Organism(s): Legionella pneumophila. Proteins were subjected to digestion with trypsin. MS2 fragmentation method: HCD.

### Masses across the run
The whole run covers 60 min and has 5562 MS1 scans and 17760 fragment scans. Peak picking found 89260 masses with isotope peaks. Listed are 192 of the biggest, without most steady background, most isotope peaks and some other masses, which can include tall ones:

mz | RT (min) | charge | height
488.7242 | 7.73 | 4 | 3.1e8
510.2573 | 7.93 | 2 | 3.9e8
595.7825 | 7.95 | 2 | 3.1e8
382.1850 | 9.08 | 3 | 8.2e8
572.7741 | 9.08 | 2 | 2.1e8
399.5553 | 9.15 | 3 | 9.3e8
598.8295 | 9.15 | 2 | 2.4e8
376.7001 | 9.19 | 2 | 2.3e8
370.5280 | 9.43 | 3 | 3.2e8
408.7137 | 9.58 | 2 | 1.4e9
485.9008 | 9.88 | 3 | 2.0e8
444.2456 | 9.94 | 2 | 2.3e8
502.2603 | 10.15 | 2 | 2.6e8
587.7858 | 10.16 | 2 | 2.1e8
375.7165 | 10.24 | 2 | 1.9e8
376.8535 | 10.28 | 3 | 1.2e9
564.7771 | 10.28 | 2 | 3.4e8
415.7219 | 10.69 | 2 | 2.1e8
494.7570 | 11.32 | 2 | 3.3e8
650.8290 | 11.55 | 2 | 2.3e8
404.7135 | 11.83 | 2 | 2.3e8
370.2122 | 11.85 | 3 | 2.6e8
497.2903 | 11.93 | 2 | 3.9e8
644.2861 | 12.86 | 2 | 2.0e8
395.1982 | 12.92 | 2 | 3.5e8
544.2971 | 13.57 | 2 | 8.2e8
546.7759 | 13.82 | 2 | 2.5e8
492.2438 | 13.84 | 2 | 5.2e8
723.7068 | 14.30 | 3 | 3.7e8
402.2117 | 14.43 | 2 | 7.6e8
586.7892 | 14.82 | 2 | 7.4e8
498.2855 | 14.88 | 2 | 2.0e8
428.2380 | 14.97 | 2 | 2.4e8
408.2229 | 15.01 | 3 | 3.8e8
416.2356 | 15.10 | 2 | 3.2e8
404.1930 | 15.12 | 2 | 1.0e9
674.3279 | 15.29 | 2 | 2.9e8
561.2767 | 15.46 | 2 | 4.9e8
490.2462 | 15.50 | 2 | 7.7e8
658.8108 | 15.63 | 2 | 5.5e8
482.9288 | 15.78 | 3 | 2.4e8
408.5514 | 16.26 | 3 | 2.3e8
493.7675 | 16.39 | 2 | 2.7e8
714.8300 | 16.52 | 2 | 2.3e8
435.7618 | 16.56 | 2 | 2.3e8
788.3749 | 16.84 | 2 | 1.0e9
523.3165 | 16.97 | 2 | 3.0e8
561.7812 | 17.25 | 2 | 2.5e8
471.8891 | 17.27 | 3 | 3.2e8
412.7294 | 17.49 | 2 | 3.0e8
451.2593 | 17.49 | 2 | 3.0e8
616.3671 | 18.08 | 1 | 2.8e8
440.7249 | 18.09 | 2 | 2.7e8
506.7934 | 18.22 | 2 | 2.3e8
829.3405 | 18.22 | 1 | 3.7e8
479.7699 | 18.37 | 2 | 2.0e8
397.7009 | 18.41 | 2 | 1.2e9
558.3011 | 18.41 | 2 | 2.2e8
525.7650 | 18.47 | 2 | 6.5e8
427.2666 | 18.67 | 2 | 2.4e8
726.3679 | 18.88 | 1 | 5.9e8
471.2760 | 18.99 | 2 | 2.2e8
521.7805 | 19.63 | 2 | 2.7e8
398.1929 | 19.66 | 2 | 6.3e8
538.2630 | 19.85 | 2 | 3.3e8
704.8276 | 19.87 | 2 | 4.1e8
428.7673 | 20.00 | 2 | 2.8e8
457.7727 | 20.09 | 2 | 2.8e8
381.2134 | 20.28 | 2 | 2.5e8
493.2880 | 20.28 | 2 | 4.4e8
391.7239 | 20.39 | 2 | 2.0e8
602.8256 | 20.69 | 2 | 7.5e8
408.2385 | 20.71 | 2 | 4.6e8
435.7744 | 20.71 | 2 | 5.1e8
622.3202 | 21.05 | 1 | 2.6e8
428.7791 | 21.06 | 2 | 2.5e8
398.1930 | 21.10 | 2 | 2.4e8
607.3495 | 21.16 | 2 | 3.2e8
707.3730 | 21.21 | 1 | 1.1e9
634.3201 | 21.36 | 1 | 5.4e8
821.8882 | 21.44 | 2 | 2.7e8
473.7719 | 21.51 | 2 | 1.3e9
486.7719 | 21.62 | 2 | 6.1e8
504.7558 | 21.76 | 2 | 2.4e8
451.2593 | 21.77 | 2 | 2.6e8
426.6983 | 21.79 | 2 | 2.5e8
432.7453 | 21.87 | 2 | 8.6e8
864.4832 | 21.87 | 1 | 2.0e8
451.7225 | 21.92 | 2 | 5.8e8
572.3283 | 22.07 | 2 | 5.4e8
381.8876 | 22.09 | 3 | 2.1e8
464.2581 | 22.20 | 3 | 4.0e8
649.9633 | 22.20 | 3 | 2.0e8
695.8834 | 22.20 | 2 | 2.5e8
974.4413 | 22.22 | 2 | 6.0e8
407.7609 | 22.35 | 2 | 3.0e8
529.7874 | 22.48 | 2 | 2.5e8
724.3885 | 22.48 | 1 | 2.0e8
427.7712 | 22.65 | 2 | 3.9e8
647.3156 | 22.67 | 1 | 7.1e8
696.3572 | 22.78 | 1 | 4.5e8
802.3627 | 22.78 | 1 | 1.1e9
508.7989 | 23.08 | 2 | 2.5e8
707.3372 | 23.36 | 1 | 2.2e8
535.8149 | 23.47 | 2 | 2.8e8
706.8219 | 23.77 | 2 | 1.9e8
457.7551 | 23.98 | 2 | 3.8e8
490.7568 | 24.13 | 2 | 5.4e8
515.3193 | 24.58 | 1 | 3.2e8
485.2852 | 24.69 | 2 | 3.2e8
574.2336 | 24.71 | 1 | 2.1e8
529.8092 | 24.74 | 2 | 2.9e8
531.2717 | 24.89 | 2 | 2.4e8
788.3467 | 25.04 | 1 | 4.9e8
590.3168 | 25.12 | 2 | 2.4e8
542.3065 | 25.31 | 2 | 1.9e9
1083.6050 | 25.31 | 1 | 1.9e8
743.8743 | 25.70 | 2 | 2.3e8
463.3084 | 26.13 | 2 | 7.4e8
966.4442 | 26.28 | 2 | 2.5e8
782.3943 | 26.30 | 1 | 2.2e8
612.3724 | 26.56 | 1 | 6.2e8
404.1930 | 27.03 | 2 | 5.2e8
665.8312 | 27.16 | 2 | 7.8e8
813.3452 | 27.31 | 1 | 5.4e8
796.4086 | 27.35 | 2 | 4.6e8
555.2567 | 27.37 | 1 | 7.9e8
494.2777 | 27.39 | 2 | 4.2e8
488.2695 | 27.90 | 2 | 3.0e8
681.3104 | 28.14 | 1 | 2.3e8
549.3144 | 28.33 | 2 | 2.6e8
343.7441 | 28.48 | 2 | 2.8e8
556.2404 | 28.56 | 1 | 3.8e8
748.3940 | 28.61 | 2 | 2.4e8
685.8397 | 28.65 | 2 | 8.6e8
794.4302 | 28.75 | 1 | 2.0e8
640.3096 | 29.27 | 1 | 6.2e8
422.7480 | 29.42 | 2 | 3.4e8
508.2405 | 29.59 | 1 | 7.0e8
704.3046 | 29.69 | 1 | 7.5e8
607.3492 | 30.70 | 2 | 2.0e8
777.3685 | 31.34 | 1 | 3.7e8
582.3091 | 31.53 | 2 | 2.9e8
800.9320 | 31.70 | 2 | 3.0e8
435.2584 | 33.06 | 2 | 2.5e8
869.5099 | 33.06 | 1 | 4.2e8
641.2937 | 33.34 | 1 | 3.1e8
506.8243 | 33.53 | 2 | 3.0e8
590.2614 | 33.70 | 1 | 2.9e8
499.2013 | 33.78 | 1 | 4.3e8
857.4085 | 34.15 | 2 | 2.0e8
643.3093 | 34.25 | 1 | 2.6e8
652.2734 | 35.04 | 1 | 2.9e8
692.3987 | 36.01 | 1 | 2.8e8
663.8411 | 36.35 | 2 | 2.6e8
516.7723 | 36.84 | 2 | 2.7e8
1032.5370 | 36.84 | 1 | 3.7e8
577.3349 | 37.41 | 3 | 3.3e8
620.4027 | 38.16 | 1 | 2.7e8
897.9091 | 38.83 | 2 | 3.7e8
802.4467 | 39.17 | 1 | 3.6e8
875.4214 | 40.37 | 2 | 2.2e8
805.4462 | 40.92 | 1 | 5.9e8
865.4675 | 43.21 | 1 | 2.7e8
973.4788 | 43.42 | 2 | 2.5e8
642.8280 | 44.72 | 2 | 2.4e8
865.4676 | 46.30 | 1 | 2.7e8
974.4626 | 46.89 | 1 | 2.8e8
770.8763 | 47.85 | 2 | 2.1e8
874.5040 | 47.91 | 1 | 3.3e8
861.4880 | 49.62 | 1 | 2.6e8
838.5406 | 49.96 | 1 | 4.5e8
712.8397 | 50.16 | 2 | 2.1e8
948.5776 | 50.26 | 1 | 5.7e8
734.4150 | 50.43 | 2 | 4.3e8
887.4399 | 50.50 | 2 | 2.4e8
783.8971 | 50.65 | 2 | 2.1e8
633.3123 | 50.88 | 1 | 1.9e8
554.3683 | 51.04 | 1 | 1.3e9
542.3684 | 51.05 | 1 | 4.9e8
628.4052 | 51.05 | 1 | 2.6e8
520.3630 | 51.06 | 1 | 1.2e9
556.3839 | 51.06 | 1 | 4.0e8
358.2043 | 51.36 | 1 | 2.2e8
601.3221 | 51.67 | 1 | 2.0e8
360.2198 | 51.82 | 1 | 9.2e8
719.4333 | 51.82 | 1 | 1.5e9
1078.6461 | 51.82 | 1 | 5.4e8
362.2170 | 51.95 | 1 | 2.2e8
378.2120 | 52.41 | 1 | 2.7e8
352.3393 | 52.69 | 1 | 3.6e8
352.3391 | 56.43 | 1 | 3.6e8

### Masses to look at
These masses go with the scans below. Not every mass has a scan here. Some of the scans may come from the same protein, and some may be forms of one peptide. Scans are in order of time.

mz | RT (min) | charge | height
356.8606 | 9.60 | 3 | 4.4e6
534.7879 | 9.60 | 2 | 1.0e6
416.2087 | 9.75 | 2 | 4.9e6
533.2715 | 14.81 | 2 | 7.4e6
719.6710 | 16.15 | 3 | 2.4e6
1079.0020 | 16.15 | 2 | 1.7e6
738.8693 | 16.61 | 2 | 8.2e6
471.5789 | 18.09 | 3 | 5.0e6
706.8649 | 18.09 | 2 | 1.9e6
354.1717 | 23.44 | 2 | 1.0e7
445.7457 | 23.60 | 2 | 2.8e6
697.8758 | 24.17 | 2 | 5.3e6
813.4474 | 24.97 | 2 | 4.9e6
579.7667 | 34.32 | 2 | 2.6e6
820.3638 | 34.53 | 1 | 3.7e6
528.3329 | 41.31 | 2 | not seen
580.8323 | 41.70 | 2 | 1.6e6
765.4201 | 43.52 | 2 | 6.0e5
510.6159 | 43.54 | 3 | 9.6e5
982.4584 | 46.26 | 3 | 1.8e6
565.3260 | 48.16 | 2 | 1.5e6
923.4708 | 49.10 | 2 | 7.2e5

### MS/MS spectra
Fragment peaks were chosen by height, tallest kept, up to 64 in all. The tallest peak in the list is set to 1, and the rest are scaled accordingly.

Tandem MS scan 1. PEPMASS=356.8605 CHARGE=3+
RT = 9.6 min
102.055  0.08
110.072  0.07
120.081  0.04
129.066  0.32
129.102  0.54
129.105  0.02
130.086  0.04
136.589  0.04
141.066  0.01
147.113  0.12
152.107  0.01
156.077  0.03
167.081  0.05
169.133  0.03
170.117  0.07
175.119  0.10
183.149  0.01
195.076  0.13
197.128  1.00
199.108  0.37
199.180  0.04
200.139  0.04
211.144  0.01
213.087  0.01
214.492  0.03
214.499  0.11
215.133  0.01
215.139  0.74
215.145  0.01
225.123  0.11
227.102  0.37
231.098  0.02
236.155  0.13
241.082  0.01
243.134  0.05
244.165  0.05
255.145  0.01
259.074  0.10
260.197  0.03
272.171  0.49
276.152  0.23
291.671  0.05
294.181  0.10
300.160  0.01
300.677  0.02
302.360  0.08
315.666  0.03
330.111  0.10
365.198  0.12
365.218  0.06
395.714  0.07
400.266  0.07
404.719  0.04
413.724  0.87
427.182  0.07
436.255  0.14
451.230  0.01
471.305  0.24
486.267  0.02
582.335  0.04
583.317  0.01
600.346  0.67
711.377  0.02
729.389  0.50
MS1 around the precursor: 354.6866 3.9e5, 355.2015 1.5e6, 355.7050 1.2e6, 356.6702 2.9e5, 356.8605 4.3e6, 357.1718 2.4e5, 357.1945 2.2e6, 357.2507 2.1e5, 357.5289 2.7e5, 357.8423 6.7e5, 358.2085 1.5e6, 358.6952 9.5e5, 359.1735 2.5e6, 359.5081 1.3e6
Ions assigned:
  175.12 y1
  272.17 y2
  136.59 y2++
  400.27 y3
  471.31 y4
  236.16 y4++
  600.35 y5
  300.68 y5++
  729.39 y6
  365.20 y6++
  413.72 y7++
  276.15 y7+++
  243.13 b2
  255.15 y2-NH3
  582.34 y5-H2O
  583.32 y5-NH3
  291.67 y5-H2O++
  711.38 y6-H2O
  404.72 y7-H2O++
  225.12 b2-H2O
  102.06 a1
  215.14 a2
  183.15 internal-IP-CO
  199.11 internal-PE-CO
  200.14 internal-AK
  211.14 internal-IP
  227.10 internal-PE
  427.18 internal-PEEA
First choice: EIPEEAKPR - secure, 99%
Protein: Hsp20 family protein (JBJ86_10465, A0AAN5PHZ3)

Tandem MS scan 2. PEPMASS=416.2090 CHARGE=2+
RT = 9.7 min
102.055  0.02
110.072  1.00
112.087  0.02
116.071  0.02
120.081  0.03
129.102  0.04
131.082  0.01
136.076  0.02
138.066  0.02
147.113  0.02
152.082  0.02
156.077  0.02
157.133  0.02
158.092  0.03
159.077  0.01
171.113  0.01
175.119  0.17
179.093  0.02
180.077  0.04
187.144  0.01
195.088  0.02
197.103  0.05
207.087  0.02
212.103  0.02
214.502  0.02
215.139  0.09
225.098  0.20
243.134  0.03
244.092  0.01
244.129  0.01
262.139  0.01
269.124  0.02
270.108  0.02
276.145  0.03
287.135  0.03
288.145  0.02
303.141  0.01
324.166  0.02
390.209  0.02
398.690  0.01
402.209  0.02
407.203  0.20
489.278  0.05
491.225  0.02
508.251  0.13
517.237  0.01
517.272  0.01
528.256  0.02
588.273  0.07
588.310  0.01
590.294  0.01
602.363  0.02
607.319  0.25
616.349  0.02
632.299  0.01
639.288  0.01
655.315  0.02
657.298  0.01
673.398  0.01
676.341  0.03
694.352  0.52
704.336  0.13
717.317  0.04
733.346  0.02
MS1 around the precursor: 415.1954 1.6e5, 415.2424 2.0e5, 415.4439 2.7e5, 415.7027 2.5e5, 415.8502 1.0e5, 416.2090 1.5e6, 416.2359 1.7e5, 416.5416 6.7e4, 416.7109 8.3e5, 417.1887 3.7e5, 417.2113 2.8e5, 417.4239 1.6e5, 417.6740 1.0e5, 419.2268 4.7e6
Ions assigned:
  175.12 y1
  508.25 y4
  607.32 y5
  694.35 y6
  225.10 b2
  324.17 b3
  528.26 b5
  657.30 b6
  158.09 y1-NH3
  287.14 y2-NH3
  491.23 y4-NH3
  590.29 y5-NH3
  676.34 y6-H2O
  207.09 b2-H2O
  639.29 b6-H2O
  197.10 a2
  407.20 parent-H2O++
  244.13 internal-SVG
  102.06 imm. E
  110.07 imm. H
  112.09 imm. R-NH3
  120.08 imm. F
First choice: HSVGFER - secure, 99%
Protein: Hsp20 family protein (JBJ86_10465, A0AAN5PHZ3)

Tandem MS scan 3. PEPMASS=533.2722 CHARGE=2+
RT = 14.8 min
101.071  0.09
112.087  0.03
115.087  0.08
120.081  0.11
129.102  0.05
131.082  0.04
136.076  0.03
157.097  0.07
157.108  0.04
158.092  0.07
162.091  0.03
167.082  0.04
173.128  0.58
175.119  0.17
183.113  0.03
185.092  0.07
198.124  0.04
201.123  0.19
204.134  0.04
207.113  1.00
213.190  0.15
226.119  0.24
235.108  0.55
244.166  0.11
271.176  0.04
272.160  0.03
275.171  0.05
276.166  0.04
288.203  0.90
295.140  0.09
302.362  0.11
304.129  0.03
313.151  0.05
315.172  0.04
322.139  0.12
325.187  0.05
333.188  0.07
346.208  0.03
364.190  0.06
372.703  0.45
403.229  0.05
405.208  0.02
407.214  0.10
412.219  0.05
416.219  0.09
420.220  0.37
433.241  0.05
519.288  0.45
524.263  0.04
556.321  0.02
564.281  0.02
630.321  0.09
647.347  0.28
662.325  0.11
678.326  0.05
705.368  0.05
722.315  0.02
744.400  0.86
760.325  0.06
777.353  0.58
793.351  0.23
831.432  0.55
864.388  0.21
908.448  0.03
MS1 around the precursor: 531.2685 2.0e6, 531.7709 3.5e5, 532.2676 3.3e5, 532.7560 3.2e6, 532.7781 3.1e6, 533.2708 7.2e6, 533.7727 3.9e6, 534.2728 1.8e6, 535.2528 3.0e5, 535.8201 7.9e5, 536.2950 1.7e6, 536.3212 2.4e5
Ions assigned:
  175.12 y1
  276.17 y2
  333.19 y3
  420.22 y4
  519.29 y5
  647.35 y6
  744.40 y7
  372.70 y7++
  831.43 y8
  416.22 y8++
  235.11 b2
  322.14 b3
  157.11 y1-H2O
  158.09 y1-NH3
  630.32 y6-NH3
  364.19 y7-NH3++
  407.21 y8-H2O++
  304.13 b3-H2O
  207.11 a2
  524.26 parent-H2O++
  157.10 internal-SP-CO
  167.08 internal-SP-H2O
  185.09 internal-SP
  198.12 internal-PQ-CO
  226.12 internal-PQ
  295.14 internal-SPQ-H2O
  313.15 internal-SPQ
  325.19 internal-PQV
  412.22 internal-SPQV
  101.07 imm. Q
  112.09 imm. R-NH3
  120.08 imm. F
First choice: SFSPQVSGTR - secure, 99%
Protein: Peptidase M12B domain-containing protein (JBJ86_13460, A0AAN5T1S5)
Further peaks fit a co-eluting peptide: SLADNMSAAGK (2+, m/z 532.76): b2 201.12, y2 204.13, b3 272.16, y3 275.17, y4 346.21, y5 433.24, y6 564.28, y7 678.33, y8 793.35, y9 864.39

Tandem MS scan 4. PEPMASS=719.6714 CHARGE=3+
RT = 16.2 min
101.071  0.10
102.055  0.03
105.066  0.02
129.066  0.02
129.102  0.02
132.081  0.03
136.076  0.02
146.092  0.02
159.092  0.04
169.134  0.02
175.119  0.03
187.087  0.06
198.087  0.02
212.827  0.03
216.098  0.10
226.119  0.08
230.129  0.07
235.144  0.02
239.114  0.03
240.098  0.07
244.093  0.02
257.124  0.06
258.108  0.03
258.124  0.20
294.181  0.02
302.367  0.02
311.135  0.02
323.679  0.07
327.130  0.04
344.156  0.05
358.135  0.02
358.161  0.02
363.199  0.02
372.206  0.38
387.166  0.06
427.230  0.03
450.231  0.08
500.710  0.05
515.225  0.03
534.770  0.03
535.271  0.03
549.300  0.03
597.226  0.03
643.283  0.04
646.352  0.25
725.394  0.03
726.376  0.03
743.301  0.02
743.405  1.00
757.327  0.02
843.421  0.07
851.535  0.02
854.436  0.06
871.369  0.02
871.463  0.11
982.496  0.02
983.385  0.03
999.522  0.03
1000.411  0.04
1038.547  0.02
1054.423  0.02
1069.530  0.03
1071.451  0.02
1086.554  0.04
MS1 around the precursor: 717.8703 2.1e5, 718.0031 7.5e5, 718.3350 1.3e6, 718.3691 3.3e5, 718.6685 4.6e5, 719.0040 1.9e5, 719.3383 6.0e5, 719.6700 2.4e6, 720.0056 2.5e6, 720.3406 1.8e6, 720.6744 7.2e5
Ions assigned:
  175.12 y1
  363.20 y3
  450.23 y4
  549.30 y5
  646.35 y6
  323.68 y6++
  743.41 y7
  372.21 y7++
  871.46 y8
  999.52 y9
  1086.55 y10
  258.12 b2
  387.17 b3
  515.23 b4
  643.28 b5
  757.33 b6
  871.37 b7
  1000.41 b8
  1071.45 b9
  725.39 y7-H2O
  726.38 y7-NH3
  854.44 y8-NH3
  427.23 y8-H2O++
  982.50 y9-NH3
  1069.53 y10-NH3
  534.77 y10-H2O++
  535.27 y10-NH3++
  983.39 b8-NH3
  1054.42 b9-NH3
  230.13 a2
  198.09 internal-SQ-H2O
  216.10 internal-SQ
  226.12 internal-QP
  240.10 internal-EQ-H2O
  244.09 internal-NE
  257.12 internal-QQ
  258.11 internal-EQ
  294.18 internal-PPV
  344.16 internal-SQQ
  358.14 internal-NNE
  101.07 imm. Q
  102.06 imm. E
  159.09 imm. W
First choice: AWEQQNNEASQQPPVSTSR - secure, 99%
Protein: Peptidase M12B domain-containing protein (JBJ86_13460, A0AAN5T1S5)

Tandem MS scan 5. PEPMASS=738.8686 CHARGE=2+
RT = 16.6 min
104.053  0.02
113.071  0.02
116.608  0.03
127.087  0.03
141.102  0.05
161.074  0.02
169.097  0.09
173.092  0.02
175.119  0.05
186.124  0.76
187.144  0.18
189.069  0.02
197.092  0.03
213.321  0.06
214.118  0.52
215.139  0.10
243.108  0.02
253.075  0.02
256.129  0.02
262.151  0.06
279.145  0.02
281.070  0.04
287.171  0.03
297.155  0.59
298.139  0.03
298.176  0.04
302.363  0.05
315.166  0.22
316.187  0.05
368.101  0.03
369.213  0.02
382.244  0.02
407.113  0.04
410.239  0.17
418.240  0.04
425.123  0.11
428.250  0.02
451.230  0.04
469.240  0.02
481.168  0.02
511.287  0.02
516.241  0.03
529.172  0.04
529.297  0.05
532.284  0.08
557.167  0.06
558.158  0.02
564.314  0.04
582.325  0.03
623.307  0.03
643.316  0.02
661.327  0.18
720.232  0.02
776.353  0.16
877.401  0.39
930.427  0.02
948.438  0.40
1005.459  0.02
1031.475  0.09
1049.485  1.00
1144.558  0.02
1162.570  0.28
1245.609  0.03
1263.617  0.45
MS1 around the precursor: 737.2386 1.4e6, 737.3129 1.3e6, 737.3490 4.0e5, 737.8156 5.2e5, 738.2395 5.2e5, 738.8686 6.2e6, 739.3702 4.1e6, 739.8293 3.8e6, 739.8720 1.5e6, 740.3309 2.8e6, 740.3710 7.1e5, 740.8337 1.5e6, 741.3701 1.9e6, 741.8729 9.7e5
Ions assigned:
  175.12 y1
  262.15 y2
  418.24 y4
  532.28 y5
  661.33 y6
  776.35 y7
  877.40 y8
  948.44 y9
  1049.49 y10
  1162.57 y11
  1263.62 y12
  214.12 b2
  315.17 b3
  428.25 b4
  529.30 b5
  643.32 y6-H2O
  930.43 y9-H2O
  1031.48 y10-H2O
  516.24 y10-H2O++
  1144.56 y11-H2O
  1245.61 y12-H2O
  623.31 y12-H2O++
  197.09 b2-NH3
  297.16 b3-H2O
  298.14 b3-NH3
  410.24 b4-H2O
  511.29 b5-H2O
  582.33 b6-H2O
  186.12 a2
  287.17 a3
  173.09 internal-TA
  187.14 internal-TI-CO
  215.14 internal-TI
  298.18 internal-TIT-H2O
  316.19 internal-TIT
First choice: NVTITATDENGVSR - secure, 99%
Protein: Peptidase M12B domain-containing protein (JBJ86_13460, A0AAN5T1S5)

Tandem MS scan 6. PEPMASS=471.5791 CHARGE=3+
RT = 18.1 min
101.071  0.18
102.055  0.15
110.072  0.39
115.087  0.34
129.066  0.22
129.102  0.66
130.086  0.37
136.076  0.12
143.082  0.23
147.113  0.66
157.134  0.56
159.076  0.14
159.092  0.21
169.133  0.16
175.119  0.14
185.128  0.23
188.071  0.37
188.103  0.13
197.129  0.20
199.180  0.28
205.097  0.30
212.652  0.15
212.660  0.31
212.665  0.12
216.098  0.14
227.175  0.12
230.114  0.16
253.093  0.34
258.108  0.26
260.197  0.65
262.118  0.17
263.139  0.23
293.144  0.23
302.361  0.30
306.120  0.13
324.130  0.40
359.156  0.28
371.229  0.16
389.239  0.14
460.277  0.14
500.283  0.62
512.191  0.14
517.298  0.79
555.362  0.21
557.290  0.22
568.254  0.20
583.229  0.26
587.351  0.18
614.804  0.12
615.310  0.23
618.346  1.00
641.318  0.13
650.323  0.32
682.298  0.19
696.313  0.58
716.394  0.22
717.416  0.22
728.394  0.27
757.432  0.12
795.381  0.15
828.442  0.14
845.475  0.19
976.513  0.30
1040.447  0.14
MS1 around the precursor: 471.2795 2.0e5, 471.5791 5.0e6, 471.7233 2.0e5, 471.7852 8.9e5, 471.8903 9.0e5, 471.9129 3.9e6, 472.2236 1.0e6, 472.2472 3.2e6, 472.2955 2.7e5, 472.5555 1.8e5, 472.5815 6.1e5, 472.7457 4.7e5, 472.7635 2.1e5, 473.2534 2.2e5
Ions assigned:
  147.11 y1
  260.20 y2
  389.24 y3
  460.28 y4
  517.30 y5
  618.35 y6
  717.42 y7
  845.48 y8
  976.51 y9
  557.29 y10++
  614.80 y11++
  650.32 y12++
  185.13 b2
  568.25 b5
  696.31 b6
  795.38 b7
  129.10 y1-H2O
  130.09 y1-NH3
  371.23 y3-H2O
  828.44 y8-NH3
  641.32 y12-H2O++
  157.13 a2
  129.07 internal-GA
  159.08 internal-TG
  230.11 internal-TGA
  253.09 internal-DH
  258.11 internal-GAE
  324.13 internal-ADH
  359.16 internal-TGAE
  512.19 internal-DHMQ
  101.07 imm. Q
  102.06 imm. E
  110.07 imm. H
First choice: LADHMQVTGAEIK - secure, 99%
Protein: Hsp20 family protein (JBJ86_10465, A0AAN5PHZ3)

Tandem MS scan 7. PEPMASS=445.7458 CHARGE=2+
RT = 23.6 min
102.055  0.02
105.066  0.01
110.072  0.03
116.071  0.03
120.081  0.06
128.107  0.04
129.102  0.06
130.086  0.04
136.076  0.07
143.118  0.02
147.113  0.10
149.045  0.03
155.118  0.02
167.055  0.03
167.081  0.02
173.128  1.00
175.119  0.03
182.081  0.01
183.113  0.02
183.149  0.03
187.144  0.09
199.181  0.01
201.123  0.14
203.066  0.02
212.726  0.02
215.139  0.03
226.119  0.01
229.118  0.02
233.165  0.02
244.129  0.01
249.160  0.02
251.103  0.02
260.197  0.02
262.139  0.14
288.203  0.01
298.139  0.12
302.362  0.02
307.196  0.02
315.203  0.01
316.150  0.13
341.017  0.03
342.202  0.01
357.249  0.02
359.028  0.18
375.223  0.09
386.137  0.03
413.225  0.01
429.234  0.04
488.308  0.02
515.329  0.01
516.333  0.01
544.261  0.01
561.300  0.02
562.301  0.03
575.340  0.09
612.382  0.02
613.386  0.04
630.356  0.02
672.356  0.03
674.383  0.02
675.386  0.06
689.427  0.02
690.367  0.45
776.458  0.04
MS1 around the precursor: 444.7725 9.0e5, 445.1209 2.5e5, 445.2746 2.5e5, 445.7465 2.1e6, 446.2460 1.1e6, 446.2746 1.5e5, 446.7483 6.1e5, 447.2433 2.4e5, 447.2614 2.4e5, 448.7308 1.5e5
Ions assigned:
  147.11 y1
  262.14 y2
  375.22 y3
  488.31 y4
  575.34 y5
  690.37 y6
  201.12 b2
  316.15 b3
  129.10 y1-H2O
  130.09 y1-NH3
  244.13 y2-H2O
  672.36 y6-H2O
  183.11 b2-H2O
  298.14 b3-H2O
  173.13 a2
  203.07 internal-DS
  229.12 internal-ID
  342.20 internal-LID
  429.23 internal-IDSL
First choice: SIDSLIDK - secure, 99%
Protein: Beta-lactamase family protein (I8Y58_001943, A0AAN5R5L0)

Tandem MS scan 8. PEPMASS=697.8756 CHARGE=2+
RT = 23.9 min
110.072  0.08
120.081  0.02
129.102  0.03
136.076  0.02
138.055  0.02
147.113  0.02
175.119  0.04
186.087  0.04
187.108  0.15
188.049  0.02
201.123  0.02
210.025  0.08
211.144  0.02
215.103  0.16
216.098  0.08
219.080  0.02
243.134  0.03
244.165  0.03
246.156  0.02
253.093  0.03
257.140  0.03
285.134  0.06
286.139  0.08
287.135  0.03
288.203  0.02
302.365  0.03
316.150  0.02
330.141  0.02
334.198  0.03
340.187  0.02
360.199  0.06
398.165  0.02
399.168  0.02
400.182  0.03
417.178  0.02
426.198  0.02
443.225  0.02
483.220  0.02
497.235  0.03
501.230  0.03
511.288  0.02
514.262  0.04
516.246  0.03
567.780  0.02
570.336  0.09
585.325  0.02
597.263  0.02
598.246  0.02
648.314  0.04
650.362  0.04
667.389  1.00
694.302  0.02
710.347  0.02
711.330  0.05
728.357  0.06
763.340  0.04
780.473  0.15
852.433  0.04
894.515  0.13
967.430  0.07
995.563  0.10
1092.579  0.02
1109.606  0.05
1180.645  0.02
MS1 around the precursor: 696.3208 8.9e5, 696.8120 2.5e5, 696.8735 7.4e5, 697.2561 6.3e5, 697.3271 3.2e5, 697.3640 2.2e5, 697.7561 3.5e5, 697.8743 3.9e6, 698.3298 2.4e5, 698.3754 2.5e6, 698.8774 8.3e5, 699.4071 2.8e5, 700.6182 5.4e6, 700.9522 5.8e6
Ions assigned:
  175.12 y1
  246.16 y2
  360.20 y3
  570.34 y5
  667.39 y6
  334.20 y6++
  780.47 y7
  894.52 y8
  995.56 y9
  1109.61 y10
  1180.65 y11
  215.10 b2
  286.14 b3
  400.18 b4
  501.23 b5
  728.36 b7
  650.36 y6-NH3
  1092.58 y10-NH3
  483.22 b5-H2O
  597.26 b6-H2O
  598.25 b6-NH3
  710.35 b7-H2O
  711.33 b7-NH3
  187.11 a2
  186.09 internal-AN
  211.14 internal-LP
  216.10 internal-NT
  287.14 internal-ANT
  330.14 internal-NTN
  443.23 internal-NTNL
First choice: DVANTNLPPINAR - favoured, 70%; alternatively DVANTNIPPINAR - outside chance, 30%
Protein: Peptidase M12B domain-containing protein (JBJ86_13460, A0AAN5T1S5)

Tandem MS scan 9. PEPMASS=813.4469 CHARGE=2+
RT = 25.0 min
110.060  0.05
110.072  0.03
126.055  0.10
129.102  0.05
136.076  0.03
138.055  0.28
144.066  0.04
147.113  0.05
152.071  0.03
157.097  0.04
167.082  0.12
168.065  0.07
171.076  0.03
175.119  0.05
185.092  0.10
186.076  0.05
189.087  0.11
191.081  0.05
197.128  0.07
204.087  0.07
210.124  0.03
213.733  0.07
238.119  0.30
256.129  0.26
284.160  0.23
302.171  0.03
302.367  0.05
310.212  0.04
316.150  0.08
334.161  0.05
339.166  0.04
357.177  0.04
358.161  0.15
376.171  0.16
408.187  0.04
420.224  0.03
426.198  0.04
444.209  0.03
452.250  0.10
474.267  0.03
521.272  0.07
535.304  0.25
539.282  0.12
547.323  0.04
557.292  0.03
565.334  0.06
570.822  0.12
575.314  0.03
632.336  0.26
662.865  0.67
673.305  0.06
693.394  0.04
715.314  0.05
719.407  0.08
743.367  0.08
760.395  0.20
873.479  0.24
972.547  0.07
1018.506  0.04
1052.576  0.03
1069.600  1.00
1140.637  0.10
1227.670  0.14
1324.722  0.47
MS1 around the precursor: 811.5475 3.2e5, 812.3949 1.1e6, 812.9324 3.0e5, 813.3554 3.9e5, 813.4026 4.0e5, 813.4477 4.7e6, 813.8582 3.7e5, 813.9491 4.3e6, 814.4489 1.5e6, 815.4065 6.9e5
Ions assigned:
  147.11 y1
  474.27 y5
  575.31 y6
  632.34 y7
  760.40 y8
  873.48 y9
  972.55 y10
  1069.60 y11
  535.30 y11++
  1140.64 y12
  570.82 y12++
  1227.67 y13
  1324.72 y14
  662.87 y14++
  719.41 y15++
  189.09 b2
  302.17 b3
  557.29 b6
  129.10 y1-H2O
  743.37 y8-NH3
  1052.58 y11-NH3
  171.08 b2-H2O
  284.16 b3-H2O
  539.28 b6-H2O
  157.10 internal-GV
  167.08 internal-PS-H2O
  185.09 internal-PS
  197.13 internal-PV
  238.12 internal-PSA-H2O
  256.13 internal-PSA
  310.21 internal-PVI
  452.25 internal-PSAPV
  565.33 internal-PSAPVI
First choice: TSIPSAPVIQGTNGGVK - secure, 99%
Protein: Peptidase M12B domain-containing protein (JBJ86_13460, A0AAN5T1S5)

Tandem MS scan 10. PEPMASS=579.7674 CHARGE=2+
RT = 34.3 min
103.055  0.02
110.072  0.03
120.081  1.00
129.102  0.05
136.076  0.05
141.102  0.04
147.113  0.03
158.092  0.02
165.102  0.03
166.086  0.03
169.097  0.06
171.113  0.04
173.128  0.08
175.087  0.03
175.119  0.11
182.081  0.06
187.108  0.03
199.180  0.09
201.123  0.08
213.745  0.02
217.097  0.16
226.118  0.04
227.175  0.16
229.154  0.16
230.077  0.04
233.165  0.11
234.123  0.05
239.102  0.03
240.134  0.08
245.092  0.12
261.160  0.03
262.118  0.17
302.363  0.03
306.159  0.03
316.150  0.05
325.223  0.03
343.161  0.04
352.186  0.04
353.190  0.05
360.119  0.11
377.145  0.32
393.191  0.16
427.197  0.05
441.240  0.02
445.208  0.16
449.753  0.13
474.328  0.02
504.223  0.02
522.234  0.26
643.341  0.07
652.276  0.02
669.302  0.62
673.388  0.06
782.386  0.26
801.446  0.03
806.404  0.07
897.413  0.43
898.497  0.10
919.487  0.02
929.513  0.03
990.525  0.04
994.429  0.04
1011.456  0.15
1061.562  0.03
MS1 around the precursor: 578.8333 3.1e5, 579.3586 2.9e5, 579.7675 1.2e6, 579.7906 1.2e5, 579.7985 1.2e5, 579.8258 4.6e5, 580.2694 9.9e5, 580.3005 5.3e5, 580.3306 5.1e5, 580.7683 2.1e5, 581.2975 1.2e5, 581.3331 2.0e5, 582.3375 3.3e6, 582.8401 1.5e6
Ions assigned:
  175.12 y1
  306.16 y2
  393.19 y3
  522.23 y4
  669.30 y5
  782.39 y6
  897.41 y7
  1011.46 y8
  262.12 b2
  377.15 b3
  158.09 y1-NH3
  504.22 y4-H2O
  652.28 y5-NH3
  994.43 y8-NH3
  245.09 b2-NH3
  360.12 b3-NH3
  234.12 a2
  230.08 internal-ND
  233.17 internal-LF-CO
  261.16 internal-LF
  343.16 internal-NDL
  120.08 imm. F
First choice: FNDLFESMR - secure, 99%
Protein: Hsp20 family protein (JBJ86_10465, A0AAN5PHZ3)

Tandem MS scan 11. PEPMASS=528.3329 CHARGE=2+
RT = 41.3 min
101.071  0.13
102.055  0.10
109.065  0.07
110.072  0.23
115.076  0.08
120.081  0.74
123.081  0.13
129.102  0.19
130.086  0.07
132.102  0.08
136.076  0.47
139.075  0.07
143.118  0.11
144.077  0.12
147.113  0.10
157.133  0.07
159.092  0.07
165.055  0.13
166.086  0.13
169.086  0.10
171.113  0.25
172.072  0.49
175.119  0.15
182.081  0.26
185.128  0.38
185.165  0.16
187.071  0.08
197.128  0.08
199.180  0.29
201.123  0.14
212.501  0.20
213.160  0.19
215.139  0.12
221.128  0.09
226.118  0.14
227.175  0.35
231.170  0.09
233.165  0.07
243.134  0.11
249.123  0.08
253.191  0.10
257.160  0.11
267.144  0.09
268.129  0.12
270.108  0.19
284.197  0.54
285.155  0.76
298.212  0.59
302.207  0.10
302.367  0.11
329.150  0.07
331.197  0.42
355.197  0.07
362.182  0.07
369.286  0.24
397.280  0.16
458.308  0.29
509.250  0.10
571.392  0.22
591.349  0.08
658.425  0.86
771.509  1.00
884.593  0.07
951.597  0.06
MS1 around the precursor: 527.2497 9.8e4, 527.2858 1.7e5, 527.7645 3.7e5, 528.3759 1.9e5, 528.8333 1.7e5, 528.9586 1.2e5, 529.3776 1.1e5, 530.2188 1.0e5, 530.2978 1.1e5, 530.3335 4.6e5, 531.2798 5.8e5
Ions assigned:
  175.12 y1
  458.31 y4
  571.39 y5
  658.43 y6
  771.51 y7
  884.59 y8
  172.07 b2
  285.16 b3
  267.14 b3-H2O
  268.13 b3-NH3
  144.08 a2
  257.16 a3
  284.20 internal-GLL
  397.28 internal-IGLI
First choice: NGLLSIGLIR - secure, 99%
Protein: Hsp20 family protein (JBJ86_10465, A0AAN5PHZ3)

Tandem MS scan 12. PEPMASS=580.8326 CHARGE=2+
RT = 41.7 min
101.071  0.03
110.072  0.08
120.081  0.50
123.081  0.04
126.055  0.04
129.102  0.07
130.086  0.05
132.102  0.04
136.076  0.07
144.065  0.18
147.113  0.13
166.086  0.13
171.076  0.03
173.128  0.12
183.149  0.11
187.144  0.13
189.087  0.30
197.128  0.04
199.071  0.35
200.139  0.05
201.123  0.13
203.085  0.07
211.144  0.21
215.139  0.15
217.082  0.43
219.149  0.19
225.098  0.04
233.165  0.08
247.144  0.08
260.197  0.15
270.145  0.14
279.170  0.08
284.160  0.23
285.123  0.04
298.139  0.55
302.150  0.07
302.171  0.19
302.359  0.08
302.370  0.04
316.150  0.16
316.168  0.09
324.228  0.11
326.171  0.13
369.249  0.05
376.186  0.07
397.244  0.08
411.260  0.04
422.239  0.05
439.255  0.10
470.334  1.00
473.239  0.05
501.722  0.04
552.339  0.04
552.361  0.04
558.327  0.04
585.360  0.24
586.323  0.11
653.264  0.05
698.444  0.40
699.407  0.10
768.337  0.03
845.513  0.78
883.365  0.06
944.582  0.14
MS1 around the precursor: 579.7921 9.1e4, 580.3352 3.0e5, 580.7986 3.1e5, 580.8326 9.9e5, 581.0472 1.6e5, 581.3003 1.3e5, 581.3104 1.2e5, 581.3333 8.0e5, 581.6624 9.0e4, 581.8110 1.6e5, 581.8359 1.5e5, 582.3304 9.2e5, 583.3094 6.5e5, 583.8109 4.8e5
Ions assigned:
  147.11 y1
  260.20 y2
  470.33 y4
  585.36 y5
  698.44 y6
  845.51 y7
  944.58 y8
  217.08 b2
  316.15 b3
  129.10 y1-H2O
  130.09 y1-NH3
  199.07 b2-H2O
  298.14 b3-H2O
  189.09 a2
  173.13 internal-TV-CO
  183.15 internal-PL-CO
  201.12 internal-TV
  211.14 internal-PL
  219.15 internal-VF-CO
  247.14 internal-VF
  324.23 internal-PLI
  326.17 internal-IDP
  376.19 internal-FID
  439.26 internal-IDPL
  473.24 internal-FIDP
  120.08 imm. F
First choice: DTVFIDPLIK - secure, 99%
Protein: Peptidase M12B domain-containing protein (JBJ86_13460, A0AAN5T1S5)

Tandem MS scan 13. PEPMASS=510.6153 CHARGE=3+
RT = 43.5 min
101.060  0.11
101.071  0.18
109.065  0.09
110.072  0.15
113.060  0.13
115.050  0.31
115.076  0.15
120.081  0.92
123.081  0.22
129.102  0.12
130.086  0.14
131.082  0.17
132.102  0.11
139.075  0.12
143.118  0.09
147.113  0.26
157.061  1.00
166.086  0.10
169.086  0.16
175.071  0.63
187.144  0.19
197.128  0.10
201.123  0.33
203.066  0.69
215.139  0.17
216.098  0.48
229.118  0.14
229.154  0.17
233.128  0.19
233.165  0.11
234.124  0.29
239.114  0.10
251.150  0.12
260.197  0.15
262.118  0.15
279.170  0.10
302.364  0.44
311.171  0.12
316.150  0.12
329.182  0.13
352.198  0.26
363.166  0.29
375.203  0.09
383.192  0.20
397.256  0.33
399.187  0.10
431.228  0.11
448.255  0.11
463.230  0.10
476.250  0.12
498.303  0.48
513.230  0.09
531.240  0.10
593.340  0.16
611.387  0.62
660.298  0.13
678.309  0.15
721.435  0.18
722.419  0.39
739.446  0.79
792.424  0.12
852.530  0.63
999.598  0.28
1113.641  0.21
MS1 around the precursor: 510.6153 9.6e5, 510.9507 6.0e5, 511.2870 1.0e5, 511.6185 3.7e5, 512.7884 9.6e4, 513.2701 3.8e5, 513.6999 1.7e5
Ions assigned:
  147.11 y1
  260.20 y2
  397.26 y3
  498.30 y4
  611.39 y5
  739.45 y6
  852.53 y7
  999.60 y8
  1113.64 y9
  203.07 b2
  316.15 b3
  531.24 b5
  678.31 b6
  129.10 y1-H2O
  130.09 y1-NH3
  721.44 y6-H2O
  722.42 y6-NH3
  399.19 b4-H2O
  513.23 b5-H2O
  660.30 b6-H2O
  175.07 a2
  187.14 internal-LT-CO
  197.13 internal-LT-H2O
  201.12 internal-DL-CO
  215.14 internal-LT
  216.10 internal-TN
  229.12 internal-DL
  234.12 internal-NF-CO
  239.11 internal-TH
  251.15 internal-HI
  262.12 internal-NF
  311.17 internal-LTN-H2O
  329.18 internal-LTN
  352.20 internal-LTH
  363.17 internal-TNF
  375.20 internal-NFL
  476.25 internal-LTNF
  101.07 imm. Q
  110.07 imm. H
  120.08 imm. F
First choice: SDLTNFLQLTHIK - secure, 99%
Protein: Alginate O-acetyltransferase (JBJ86_10535, A0AAN5T220)

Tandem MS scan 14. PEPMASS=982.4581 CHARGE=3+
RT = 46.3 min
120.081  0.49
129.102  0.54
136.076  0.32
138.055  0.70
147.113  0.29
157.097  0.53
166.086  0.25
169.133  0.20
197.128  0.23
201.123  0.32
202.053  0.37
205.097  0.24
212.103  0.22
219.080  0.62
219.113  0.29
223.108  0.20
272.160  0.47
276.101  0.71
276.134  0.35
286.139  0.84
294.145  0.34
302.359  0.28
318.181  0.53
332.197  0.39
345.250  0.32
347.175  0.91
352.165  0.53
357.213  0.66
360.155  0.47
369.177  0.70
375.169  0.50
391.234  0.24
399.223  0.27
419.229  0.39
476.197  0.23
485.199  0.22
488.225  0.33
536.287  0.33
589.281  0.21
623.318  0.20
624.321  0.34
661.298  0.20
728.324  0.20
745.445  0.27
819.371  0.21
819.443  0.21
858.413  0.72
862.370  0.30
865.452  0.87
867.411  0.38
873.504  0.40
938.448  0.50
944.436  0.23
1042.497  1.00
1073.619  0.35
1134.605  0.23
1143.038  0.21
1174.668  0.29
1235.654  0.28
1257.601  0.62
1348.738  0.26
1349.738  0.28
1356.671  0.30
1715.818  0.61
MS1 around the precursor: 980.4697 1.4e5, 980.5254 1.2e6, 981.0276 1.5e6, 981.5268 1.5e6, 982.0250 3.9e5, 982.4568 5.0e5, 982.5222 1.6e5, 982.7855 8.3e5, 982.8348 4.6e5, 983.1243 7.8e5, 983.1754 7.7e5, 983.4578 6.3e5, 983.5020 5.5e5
Ions assigned:
  166.09 y1
  294.15 y2
  488.23 y4
  867.41 y7
  938.45 y8
  1257.60 y11
  1356.67 y12
  1715.82 y15
  858.41 y15++
  944.44 y17++
  1042.50 y19++
  1143.04 y21++
  219.08 b2
  276.10 b3
  375.17 b4
  661.30 b7
  862.37 b9
  276.13 y2-H2O
  212.10 b3-CH4SO
  347.18 a4
  360.16 internal-DPF
  369.18 internal-PVGD
  419.23 internal-VGYV
  120.08 imm. F
  136.08 imm. Y
First choice: AM(ox)GVTGQSNPVGDPFDVGYVAHEIGHQF - secure, 99%
Protein: Peptidase M12B domain-containing protein (JBJ86_13460, A0AAN5T1S5)

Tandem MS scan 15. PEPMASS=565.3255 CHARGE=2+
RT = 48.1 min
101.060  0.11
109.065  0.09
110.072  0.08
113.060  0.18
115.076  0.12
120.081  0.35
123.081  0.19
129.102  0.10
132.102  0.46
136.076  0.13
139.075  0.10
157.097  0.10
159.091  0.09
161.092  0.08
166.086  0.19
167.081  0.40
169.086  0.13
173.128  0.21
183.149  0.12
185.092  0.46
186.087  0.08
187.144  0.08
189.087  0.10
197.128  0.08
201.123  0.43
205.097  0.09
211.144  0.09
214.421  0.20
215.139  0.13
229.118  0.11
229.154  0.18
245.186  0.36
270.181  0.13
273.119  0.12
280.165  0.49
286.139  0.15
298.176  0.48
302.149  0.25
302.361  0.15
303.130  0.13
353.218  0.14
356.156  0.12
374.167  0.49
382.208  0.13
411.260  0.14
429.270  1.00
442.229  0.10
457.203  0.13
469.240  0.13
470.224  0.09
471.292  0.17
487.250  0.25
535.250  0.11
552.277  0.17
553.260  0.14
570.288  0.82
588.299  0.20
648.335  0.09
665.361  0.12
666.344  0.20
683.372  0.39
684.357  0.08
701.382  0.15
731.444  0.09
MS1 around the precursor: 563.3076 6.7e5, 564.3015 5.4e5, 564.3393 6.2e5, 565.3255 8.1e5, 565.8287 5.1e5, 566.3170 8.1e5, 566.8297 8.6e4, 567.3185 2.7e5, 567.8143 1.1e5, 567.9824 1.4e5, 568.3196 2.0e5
Ions assigned:
  132.10 y1
  245.19 y2
  429.27 y4
  189.09 b2
  303.13 b3
  374.17 b4
  487.25 b5
  588.30 b6
  701.38 b7
  411.26 y4-H2O
  356.16 b4-H2O
  469.24 b5-H2O
  470.22 b5-NH3
  570.29 b6-H2O
  683.37 b7-H2O
  684.36 b7-NH3
  161.09 a2
  273.12 internal-SNA
  280.17 internal-IPS-H2O
  298.18 internal-IPS
First choice: TSNAITIPSIL - secure, 99%
Protein: Peptidase M12B domain-containing protein (JBJ86_13460, A0AAN5T1S5)

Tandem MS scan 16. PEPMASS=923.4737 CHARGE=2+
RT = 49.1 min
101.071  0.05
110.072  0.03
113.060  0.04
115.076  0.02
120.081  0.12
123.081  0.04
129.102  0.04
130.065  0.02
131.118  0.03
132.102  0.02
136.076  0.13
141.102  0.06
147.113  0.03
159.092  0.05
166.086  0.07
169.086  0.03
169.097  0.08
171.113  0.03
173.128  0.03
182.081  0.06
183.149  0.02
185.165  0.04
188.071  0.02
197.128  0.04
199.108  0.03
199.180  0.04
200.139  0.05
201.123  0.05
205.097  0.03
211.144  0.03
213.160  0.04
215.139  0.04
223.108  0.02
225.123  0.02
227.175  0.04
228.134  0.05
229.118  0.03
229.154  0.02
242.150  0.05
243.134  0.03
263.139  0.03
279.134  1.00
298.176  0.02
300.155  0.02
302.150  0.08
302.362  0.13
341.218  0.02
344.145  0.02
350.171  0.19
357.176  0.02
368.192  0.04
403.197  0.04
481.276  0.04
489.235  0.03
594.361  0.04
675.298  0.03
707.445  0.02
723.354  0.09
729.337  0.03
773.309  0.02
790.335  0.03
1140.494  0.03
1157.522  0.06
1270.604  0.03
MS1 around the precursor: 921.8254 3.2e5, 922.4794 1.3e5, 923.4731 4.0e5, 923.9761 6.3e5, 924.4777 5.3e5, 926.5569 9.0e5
Ions assigned:
  182.08 y1
  279.13 y2
  350.17 y3
  229.12 b2
  344.15 b3
  790.34 b7
  1157.52 b11
  1270.60 b12
  773.31 b7-NH3
  1140.49 b11-NH3
  201.12 a2
  141.10 internal-AP-CO
  169.10 internal-AP
  185.17 internal-VI-CO
  199.18 internal-IL-CO
  213.16 internal-VI
  227.18 internal-IL
  368.19 internal-PNGV
  481.28 internal-PNGVI
  594.36 internal-PNGVIL
  101.07 imm. Q
  120.08 imm. F
  136.08 imm. Y
First choice: LDDFQGNPNGVILIAPY - secure, 99%
Protein: Alginate O-acetyltransferase (JBJ86_10535, A0AAN5T220)

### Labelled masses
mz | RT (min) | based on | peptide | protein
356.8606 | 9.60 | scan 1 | EIPEEAKPR | Hsp20 family protein (A0AAN5PHZ3)
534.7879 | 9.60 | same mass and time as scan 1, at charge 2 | EIPEEAKPR | Hsp20 family protein (A0AAN5PHZ3)
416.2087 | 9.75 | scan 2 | HSVGFER | Hsp20 family protein (A0AAN5PHZ3)
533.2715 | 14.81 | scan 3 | SFSPQVSGTR | Peptidase M12B domain-containing protein (A0AAN5T1S5)
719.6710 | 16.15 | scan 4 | AWEQQNNEASQQPPVSTSR | Peptidase M12B domain-containing protein (A0AAN5T1S5)
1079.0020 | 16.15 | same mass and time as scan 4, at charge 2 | AWEQQNNEASQQPPVSTSR | Peptidase M12B domain-containing protein (A0AAN5T1S5)
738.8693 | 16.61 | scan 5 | NVTITATDENGVSR | Peptidase M12B domain-containing protein (A0AAN5T1S5)
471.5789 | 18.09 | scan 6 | LADHMQVTGAEIK | Hsp20 family protein (A0AAN5PHZ3)
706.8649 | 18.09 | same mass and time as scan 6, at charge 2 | LADHMQVTGAEIK | Hsp20 family protein (A0AAN5PHZ3)
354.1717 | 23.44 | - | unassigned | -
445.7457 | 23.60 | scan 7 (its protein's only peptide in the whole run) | SIDSLIDK | Beta-lactamase family protein (A0AAN5R5L0) (rests on one peptide)
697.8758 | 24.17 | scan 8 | DVANTNLPPINAR (I or L uncertain) | Peptidase M12B domain-containing protein (A0AAN5T1S5)
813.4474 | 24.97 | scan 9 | TSIPSAPVIQGTNGGVK | Peptidase M12B domain-containing protein (A0AAN5T1S5)
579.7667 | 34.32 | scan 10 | FNDLFESMR | Hsp20 family protein (A0AAN5PHZ3)
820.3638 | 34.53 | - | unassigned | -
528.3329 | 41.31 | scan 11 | NGLLSIGLIR | Hsp20 family protein (A0AAN5PHZ3)
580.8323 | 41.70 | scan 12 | DTVFIDPLIK | Peptidase M12B domain-containing protein (A0AAN5T1S5)
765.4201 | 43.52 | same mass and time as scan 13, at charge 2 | SDLTNFLQLTHIK | Alginate O-acetyltransferase (A0AAN5T220)
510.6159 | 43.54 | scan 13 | SDLTNFLQLTHIK | Alginate O-acetyltransferase (A0AAN5T220)
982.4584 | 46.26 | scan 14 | AM(ox)GVTGQSNPVGDPFDVGYVAHEIGHQF | Peptidase M12B domain-containing protein (A0AAN5T1S5)
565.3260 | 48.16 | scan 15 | TSNAITIPSIL | Peptidase M12B domain-containing protein (A0AAN5T1S5)
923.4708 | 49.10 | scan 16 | LDDFQGNPNGVILIAPY | Alginate O-acetyltransferase (A0AAN5T220)

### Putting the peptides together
- Scans 1, 2, 6, 10 and 11: 5 peptides of Hsp20 family protein (JBJ86_10465, A0AAN5PHZ3). These scans cover residues 23-38 and 115-146 of its 175 residues.
- Scans 3, 4, 5, 8, 9, 12, 14 and 15: 8 peptides of Peptidase M12B domain-containing protein (JBJ86_13460, A0AAN5T1S5). These scans cover residues 155-164, 329-356, 424-440, 465-483, 490-499, 580-592 and 724-748 of its 748 residues.
- Scans 13 and 16: 2 peptides of Alginate O-acetyltransferase (JBJ86_10535, A0AAN5T220). These scans cover residues 262-274 and 301-317 of its 519 residues.